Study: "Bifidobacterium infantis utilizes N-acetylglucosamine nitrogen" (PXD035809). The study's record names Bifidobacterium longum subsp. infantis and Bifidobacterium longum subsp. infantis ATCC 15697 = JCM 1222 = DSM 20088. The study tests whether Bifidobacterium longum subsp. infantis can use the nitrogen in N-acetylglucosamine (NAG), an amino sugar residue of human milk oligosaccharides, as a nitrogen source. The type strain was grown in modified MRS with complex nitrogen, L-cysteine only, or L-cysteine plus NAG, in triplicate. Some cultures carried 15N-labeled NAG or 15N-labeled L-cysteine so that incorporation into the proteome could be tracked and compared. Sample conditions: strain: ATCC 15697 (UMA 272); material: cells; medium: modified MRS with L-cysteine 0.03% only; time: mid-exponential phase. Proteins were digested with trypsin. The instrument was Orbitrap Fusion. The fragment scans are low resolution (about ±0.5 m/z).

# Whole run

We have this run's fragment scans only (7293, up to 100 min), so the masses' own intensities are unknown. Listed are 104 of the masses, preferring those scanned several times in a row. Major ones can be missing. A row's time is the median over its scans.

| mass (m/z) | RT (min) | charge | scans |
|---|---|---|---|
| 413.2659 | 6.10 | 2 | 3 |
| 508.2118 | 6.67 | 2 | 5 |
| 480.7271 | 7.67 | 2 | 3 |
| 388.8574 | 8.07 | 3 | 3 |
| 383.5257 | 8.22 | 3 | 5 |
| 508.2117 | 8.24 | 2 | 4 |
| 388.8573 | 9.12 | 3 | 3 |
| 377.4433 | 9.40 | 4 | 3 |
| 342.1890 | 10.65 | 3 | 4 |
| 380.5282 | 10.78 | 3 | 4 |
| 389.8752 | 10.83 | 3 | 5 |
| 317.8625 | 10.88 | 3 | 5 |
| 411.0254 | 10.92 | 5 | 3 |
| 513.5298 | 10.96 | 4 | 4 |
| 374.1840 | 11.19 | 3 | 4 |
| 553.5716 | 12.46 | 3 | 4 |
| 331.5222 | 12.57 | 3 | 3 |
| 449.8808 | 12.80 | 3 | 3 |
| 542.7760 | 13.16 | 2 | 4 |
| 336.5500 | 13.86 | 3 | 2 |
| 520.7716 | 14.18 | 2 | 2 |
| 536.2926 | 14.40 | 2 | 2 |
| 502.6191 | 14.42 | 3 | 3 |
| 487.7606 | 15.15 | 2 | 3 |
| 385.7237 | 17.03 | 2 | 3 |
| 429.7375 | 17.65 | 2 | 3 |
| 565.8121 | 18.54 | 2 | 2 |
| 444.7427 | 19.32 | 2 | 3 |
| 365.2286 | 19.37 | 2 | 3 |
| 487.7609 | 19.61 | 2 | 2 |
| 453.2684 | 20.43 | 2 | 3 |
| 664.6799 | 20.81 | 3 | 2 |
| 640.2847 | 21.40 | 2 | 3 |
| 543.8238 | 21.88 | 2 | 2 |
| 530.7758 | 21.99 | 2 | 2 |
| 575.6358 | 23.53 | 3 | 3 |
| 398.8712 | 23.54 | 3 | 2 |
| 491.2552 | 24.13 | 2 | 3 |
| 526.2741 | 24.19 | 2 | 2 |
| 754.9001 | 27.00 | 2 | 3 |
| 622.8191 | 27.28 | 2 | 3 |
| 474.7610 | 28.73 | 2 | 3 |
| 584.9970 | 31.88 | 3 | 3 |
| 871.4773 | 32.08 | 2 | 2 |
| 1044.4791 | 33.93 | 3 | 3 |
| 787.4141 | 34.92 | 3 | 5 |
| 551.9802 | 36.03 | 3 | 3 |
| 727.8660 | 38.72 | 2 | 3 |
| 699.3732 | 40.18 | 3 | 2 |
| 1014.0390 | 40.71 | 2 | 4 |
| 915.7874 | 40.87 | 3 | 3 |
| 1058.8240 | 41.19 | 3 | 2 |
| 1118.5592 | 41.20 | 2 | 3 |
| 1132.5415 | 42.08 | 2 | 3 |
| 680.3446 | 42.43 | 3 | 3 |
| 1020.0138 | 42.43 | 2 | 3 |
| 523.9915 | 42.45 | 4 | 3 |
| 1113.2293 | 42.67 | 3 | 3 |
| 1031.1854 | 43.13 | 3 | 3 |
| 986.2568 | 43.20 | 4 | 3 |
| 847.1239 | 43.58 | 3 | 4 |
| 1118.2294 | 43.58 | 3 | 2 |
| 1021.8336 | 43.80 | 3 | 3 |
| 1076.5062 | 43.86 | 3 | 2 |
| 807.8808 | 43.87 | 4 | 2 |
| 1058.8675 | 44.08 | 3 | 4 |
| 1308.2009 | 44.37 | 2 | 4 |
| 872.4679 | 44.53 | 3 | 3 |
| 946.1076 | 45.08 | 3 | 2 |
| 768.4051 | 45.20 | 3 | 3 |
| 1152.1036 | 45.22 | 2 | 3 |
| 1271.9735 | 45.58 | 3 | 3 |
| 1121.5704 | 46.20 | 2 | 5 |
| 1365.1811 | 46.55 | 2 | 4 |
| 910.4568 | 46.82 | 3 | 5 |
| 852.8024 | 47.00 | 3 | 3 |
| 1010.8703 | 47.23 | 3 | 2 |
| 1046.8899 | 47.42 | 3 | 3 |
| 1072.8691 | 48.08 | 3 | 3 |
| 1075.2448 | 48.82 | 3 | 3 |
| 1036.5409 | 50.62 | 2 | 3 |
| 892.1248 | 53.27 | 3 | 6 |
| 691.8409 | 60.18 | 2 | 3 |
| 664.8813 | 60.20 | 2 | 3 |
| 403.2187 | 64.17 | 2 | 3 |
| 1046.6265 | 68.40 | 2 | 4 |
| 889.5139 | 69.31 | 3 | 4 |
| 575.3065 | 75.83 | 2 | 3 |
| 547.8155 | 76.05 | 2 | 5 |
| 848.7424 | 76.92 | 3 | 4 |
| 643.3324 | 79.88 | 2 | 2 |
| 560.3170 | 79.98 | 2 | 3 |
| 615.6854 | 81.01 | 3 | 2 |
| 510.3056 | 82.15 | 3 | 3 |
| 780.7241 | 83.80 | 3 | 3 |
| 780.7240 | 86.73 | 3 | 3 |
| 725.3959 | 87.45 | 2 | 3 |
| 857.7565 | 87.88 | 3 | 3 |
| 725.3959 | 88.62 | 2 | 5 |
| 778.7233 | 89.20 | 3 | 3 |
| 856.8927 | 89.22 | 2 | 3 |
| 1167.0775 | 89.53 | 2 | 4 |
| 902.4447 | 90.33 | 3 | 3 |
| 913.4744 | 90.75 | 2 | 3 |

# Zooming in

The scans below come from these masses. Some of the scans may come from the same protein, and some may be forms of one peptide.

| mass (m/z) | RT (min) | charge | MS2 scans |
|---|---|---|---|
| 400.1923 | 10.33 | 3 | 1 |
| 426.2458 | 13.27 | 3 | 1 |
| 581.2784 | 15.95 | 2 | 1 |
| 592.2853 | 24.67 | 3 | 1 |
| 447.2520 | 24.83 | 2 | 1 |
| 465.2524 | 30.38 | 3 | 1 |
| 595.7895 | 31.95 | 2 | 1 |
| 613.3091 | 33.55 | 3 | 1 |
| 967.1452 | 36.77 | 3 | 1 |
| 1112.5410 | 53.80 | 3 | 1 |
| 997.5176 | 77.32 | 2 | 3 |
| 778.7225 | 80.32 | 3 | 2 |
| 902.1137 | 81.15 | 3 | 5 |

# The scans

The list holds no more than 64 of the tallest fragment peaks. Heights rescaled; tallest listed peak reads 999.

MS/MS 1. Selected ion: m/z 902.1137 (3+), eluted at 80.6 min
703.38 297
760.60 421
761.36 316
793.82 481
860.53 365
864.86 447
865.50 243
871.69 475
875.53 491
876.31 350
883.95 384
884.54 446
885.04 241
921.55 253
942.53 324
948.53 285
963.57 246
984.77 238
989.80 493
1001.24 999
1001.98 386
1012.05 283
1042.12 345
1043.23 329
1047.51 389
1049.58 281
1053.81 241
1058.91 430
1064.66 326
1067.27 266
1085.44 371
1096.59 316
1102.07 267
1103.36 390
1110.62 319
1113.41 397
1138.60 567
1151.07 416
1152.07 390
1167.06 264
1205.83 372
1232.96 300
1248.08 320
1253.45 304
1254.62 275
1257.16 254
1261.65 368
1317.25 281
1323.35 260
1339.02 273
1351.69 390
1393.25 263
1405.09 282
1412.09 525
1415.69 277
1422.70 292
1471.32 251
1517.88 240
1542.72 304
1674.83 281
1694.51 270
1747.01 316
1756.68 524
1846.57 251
Top hit: no peptide assigned

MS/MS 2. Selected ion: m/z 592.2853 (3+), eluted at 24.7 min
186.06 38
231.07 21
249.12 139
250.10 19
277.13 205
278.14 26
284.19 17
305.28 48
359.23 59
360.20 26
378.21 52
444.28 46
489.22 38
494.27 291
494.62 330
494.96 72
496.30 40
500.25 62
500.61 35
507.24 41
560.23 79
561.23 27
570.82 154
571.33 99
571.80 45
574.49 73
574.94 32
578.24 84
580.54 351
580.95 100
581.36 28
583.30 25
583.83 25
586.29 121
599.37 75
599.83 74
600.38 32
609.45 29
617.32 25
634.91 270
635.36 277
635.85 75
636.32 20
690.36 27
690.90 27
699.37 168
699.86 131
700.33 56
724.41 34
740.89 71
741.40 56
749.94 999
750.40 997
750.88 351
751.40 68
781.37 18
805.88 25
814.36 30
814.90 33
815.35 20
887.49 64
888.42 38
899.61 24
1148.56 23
Top hit: FETEAGPGVYDIHSPR (99%)
Explained peaks: y(14)^2 749.94, b(6) 635.36, y(12)^2 634.91, b(2) 277.13, y(13)^2 699.37, y(10)^2 570.82, a(2) 249.12, precursor-H2O^3 586.29, b(5) 578.24, b(5)-H2O 560.23, y(11)^2 599.37, y(7) 887.49, y(3) 359.23, b(3) 378.21, b(4) 507.24, y(4) 496.30, b(4)-H2O 489.22, y(6) 724.41, y(15)^2 814.36, y(5) 609.45, b(5)-H2O isotope 561.23, b(11)^2 583.83, b(6)-H2O 617.32

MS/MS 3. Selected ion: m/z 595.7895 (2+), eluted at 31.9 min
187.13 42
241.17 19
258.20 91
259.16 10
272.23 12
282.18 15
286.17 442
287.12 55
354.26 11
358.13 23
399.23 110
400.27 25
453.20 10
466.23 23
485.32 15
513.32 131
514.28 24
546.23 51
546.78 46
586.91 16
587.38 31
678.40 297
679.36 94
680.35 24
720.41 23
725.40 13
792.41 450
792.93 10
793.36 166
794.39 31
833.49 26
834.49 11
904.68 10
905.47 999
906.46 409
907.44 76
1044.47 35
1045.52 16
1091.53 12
Top hit: VWINPDC[+45.9877]GLK (90%)
Explained peaks: y(8) 905.47, y(7) 792.41, b(2) 286.17, y(8) isotope 906.46, y(6) 678.40, b(4) 513.32, b(3) 399.23, y(6) isotope 679.36, a(2) 258.20, y(9)^2 546.23, b(9) 1044.47, b(3) isotope 400.27, b(4) isotope 514.28, y(4) 466.23, b(9) isotope 1045.52, b(6) 725.40

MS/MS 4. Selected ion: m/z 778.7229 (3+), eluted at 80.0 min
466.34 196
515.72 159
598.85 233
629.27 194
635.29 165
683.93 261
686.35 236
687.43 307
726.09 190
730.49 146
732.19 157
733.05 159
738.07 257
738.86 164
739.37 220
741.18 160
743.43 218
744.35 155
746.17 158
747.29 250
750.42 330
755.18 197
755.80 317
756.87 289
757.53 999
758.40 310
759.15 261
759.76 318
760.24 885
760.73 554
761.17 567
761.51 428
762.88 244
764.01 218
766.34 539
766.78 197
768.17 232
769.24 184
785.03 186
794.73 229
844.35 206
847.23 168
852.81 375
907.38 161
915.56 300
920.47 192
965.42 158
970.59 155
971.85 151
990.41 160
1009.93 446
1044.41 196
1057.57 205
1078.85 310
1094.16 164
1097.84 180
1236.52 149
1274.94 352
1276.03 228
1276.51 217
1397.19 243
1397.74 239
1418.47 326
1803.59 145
Top hit: LLEIEEELGSTAQYAGYTAFK isolated at M+1 (85%); else none of these (15%)
Explained peaks: y(7) 757.53, b(16)^2 852.81, y(7) isotope 758.40, y(6) 686.35, b(11)-H2O^2 598.85, y(14)^2 or y(7)-H2O 739.37, y(4) 466.34, y(5) 629.27, y(8) 920.47, b(20)^2 1094.16, y(14)-H2O^2 730.49

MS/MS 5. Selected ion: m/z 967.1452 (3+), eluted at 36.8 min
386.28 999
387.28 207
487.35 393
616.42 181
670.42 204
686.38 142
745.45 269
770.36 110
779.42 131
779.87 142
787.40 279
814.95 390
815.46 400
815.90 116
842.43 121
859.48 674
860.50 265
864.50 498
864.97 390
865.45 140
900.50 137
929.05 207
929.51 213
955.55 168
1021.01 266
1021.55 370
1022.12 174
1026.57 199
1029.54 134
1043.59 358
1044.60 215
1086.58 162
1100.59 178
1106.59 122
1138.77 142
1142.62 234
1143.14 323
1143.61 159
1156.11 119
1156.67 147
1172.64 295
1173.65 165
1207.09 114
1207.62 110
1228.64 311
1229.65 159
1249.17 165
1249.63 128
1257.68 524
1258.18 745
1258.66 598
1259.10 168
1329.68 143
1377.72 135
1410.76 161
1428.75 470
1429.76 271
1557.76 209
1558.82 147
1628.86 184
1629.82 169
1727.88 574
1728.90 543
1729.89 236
Top hit: LASGEIVDDEAQTVEAVEAINEETPAAK (90%)
Explained peaks: y(4) 386.28, y(8) 859.48, b(17) 1727.88, b(17) isotope 1728.90, b(24)^2 1257.68, b(17)^2 864.50, b(14) 1428.75, y(5) 487.35, b(16)^2 814.95, y(10) 1043.59, b(12) 1228.64, y(11) 1172.64, b(14) isotope 1429.76, y(7) 745.45, b(20)^2 1021.01, y(8) isotope 860.50, b(22)^2 1142.62, y(10) isotope 1044.60, b(15) 1557.76, y(4) isotope 387.28, b(18)^2 929.05, b(7) 670.42, y(10)-NH3 1026.57, b(16) 1628.86, y(6) 616.42, b(11) 1100.59, b(16) isotope 1629.82, y(9)-NH3 or b(19)-H2O^2 955.55, y(11) isotope 1173.65, b(14)-H2O 1410.76, b(12) isotope 1229.65, b(15) isotope 1558.82, b(13) 1329.68, b(9) or y(17)^2 900.50, b(10) 1029.54, b(15)^2 779.42, y(21)-H2O^2 1106.59, y(8)-NH3 842.43, y(22)-H2O^2 1156.11, b(23)^2 1207.09, b(15)-H2O^2 770.36

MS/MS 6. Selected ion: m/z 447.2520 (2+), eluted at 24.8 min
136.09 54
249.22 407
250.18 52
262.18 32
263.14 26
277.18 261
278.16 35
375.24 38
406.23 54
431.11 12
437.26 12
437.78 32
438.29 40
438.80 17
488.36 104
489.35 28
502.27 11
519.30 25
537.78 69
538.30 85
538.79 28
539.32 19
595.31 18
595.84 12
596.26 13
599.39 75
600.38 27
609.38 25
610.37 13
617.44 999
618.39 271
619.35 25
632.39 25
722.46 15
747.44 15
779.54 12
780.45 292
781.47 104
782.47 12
Top hit: IYEILDK (98%)
Explained peaks: y(5) 617.44, a(2) 249.22, y(6) 780.45, y(5) isotope 618.39, b(2) 277.18, y(6) isotope 781.47, y(4) 488.36, y(5)-H2O 599.39, Y immonium 136.09, b(3) 406.23, precursor-H2O^2 438.29, y(3) 375.24, y(2) 262.18, y(4) isotope 489.35, b(4) 519.30, b(5) 632.39, b(6) 747.44

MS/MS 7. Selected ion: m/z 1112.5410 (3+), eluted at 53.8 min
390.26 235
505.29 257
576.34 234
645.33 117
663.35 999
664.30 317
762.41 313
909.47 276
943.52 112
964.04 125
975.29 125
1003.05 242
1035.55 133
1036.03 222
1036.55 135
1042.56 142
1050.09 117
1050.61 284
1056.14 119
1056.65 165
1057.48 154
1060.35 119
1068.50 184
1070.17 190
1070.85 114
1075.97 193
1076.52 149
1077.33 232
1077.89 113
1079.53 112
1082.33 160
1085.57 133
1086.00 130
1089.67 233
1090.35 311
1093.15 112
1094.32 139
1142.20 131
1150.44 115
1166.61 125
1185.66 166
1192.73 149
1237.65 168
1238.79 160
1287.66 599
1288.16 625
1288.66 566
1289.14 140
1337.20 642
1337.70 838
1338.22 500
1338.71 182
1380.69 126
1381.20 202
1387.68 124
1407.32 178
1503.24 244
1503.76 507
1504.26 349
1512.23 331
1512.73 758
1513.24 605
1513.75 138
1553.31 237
Top hit: NVVPDMSSLLETTAEQAAQLAEQFVSADGTGR (90%)
Explained peaks: y(7) 663.35, b(25)^2 1337.20, b(24)^2 1287.66, y(29)^2 1512.23, y(7) isotope 664.30, y(8) 762.41, y(9) 909.47, y(5) 505.29, y(29)-H2O^2 1503.24, y(4) 390.26, y(6) 576.34, y(21)^2 1075.97, b(27)-H2O^2 1407.32, y(12) 1237.65, b(11) 1185.66, b(10) 1056.65, y(12) isotope 1238.79, b(21)^2 1085.57, b(26)^2 1380.69, y(19)^2 975.29, y(11) 1166.61, b(13) 1387.68, y(7)-H2O 645.33, b(20)^2 1050.09, b(22)^2 1150.44, b(9) 943.52

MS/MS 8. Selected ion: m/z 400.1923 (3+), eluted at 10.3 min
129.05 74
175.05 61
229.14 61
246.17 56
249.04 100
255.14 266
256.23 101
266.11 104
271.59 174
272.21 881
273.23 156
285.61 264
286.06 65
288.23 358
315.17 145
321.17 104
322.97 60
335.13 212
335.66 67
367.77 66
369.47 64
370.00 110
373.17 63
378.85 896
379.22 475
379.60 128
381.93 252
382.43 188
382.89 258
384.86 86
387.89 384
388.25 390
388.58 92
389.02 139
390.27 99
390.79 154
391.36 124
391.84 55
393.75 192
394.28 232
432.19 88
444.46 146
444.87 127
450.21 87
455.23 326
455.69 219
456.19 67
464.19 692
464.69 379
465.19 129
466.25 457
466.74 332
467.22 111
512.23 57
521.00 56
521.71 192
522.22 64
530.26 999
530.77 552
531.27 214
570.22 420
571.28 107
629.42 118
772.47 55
Top hit: M[Oxidation]REHVEEPR (35%); else MREH[Oxidation]VEEPR (5%); else none of these (60%)
Explained peaks for the leading candidate: y(4) 530.26, y(2) 272.21, b(7)^2 464.19, b(4) 570.22, b(7)-H2O^2 455.23, y(2)-NH3 255.14, b(4)^2 285.61, precursor-H2O^3 394.28, b(5)^2 335.13, b(6)-H2O^2 390.79, y(5)^2 315.17, y(5) 629.42, b(4) isotope 571.28, y(4)^2 266.11, y(1) 175.05, y(4)-H2O 512.23

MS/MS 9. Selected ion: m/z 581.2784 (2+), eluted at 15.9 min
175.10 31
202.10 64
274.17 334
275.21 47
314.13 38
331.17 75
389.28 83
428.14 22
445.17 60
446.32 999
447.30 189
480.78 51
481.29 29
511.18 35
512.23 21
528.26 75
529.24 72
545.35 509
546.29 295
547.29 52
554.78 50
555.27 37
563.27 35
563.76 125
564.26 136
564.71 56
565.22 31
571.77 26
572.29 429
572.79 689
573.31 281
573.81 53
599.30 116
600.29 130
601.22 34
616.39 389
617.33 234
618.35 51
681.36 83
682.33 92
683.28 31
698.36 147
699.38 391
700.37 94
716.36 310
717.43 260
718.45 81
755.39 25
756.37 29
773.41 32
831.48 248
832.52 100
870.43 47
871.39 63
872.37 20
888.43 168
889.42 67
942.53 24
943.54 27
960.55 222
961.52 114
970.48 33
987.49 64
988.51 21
Top hit: SNENTAVGDVR (99%)
Explained peaks: y(4) 446.32, y(5) 545.35, precursor-H2O^2 572.29, b(7)-NH3 or y(7)-H2O 699.38, y(6) 616.39, y(2) 274.17, b(7) 716.36, b(5) 546.29, y(7) 717.43, y(8) 831.48, b(6) 617.33, y(9) 960.55, y(4) isotope 447.30, b(9) 888.43, b(7)-H2O 698.36, b(6)-NH3 600.29, b(6)-H2O 599.30, y(9) isotope 961.52, y(8) isotope 832.52, y(3) 389.28, y(7) isotope 718.45, b(3) 331.17, b(9) isotope 889.42, b(2) 202.10, b(10) 987.49, b(9)-NH3 871.39, b(4) 445.17, b(5) isotope 547.29, y(9)^2 480.78, b(6) isotope 618.35, b(9)-H2O 870.43, b(3)-NH3 314.13, b(6)-NH3 isotope 601.22, b(10)-NH3 970.48, b(8) 773.41, y(1) 175.10, b(8)-NH3 756.37, y(9)-NH3 943.54, b(8)-H2O 755.39, y(9)-H2O 942.53, b(10) isotope 988.51, b(9)-NH3 isotope 872.37

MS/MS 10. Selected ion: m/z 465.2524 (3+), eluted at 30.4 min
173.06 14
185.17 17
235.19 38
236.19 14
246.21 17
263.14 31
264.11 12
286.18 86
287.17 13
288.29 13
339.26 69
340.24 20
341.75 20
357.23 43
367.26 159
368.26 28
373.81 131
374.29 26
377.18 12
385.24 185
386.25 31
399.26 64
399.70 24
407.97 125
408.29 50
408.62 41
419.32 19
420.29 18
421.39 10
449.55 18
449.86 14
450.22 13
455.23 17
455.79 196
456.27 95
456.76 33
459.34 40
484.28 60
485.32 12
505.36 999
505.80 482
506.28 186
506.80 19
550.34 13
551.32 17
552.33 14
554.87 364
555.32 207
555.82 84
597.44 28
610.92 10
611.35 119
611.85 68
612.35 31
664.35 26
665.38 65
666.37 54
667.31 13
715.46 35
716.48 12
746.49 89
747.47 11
Top hit: GDLVVLDAIHDAR (99%)
Explained peaks: y(9)^2 505.36, y(10)^2 554.87, y(8)^2 455.79, b(4) 385.24, b(4)-H2O 367.26, y(11)^3 407.97, y(5) 611.35, b(3) 286.18, y(7)^2 399.26, b(5) 484.28, b(4) isotope 386.25, b(4)-H2O isotope 368.26, b(6) 597.44, y(6)^2 341.75, b(5) isotope 485.32

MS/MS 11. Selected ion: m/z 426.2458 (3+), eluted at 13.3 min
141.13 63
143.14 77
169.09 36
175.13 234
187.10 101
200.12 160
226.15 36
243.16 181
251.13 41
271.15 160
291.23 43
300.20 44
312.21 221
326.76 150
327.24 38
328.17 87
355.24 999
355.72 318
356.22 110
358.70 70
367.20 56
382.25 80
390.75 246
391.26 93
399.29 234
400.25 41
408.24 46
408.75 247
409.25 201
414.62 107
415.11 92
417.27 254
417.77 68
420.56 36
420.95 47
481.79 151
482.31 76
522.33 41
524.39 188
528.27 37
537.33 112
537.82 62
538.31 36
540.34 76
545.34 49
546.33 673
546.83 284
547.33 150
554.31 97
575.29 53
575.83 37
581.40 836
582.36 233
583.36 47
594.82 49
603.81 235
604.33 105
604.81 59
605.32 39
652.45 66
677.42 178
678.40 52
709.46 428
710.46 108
Top hit: no confident match

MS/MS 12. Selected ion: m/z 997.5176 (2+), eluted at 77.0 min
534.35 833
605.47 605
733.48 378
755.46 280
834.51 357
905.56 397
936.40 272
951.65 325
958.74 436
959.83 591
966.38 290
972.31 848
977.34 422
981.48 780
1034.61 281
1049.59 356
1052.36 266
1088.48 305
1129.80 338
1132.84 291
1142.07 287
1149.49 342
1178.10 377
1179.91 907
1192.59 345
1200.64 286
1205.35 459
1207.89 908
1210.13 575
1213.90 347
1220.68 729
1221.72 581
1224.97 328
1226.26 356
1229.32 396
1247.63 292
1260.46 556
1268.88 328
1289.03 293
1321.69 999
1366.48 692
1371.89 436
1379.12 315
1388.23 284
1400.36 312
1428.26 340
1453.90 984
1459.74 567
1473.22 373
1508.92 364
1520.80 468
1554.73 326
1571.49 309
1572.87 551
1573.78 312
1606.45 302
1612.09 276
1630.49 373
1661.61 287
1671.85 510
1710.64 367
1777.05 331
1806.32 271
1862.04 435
Top hit: unidentified

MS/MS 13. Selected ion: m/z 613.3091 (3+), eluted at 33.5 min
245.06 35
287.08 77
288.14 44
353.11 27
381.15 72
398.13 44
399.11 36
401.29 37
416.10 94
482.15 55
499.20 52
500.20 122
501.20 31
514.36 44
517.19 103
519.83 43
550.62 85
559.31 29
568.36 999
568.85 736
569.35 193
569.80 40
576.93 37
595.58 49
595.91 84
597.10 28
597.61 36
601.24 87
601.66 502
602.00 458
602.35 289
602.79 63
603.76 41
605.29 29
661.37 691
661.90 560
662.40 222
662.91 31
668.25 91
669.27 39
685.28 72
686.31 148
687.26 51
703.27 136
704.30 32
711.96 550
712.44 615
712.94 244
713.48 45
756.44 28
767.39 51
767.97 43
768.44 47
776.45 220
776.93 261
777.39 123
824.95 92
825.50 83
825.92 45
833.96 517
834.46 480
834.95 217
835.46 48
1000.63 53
Top hit: GNDETWPSLEHLVAAAK (90%)
Explained peaks: y(11)^2 568.36, y(12)^2 661.37, y(13)^2 711.96, y(15)^2 833.96, y(14)^2 776.45, b(6)-NH3 686.31, b(6) 703.27, b(5)-NH3 500.20, b(5) 517.19, b(4) 416.10, y(15)-H2O^2 824.95, b(3) 287.08, b(6)-H2O 685.28, b(9) 1000.63, b(5)-H2O 499.20, b(6)-NH3 isotope 687.26, b(4)-H2O 398.13, y(10)^2 519.83, b(6) isotope 704.30, b(5)-NH3 isotope 501.20

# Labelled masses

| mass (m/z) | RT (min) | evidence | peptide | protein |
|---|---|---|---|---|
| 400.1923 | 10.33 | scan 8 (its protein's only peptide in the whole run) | M[Oxidation]REHVEEPR (only a guess) | Acyl-CoA synthetase (B7GQR6), if the peptide is right (rests on one peptide) |
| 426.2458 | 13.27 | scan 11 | unknown | - |
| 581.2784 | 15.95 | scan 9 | SNENTAVGDVR | Sugar (Glycoside-Pentoside-Hexuronide) transporter (B7GNN3) |
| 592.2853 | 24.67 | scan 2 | FETEAGPGVYDIHSPR | metE |
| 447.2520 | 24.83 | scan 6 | IYEILDK | metE |
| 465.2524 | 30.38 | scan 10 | GDLVVLDAIHDAR | metE |
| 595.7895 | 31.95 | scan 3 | VWINPDC[+45.9877]GLK | metE |
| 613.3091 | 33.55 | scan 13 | GNDETWPSLEHLVAAAK | metE |
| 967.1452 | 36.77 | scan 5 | LASGEIVDDEAQTVEAVEAINEETPAAK | Sugar (Glycoside-Pentoside-Hexuronide) transporter (B7GNN3) |
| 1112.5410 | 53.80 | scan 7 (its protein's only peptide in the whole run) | NVVPDMSSLLETTAEQAAQLAEQFVSADGTGR | UvrD-like helicase ATP-binding domain-containing protein (B7GQ68) (rests on one peptide) |
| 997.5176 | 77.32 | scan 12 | unknown | - |
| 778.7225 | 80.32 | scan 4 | LLEIEEELGSTAQYAGYTAFK isolated at M+1 | eno |
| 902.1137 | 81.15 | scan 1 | unknown | - |

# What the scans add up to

- Scans 2, 3, 6, 10 and 13: 5 peptides of 5-methyltetrahydropteroyltriglutamate--homocysteine methyltransferase (metE, B7GRV8). These scans cover residues 680-708, 719-725, 731-740 and 743-759 of its 767 residues.
- Scans 5 and 9: 2 peptides of Sugar (Glycoside-Pentoside-Hexuronide) transporter (Blon_2331, B7GNN3). These scans cover residues 2-12 and 479-506 of its 507 residues.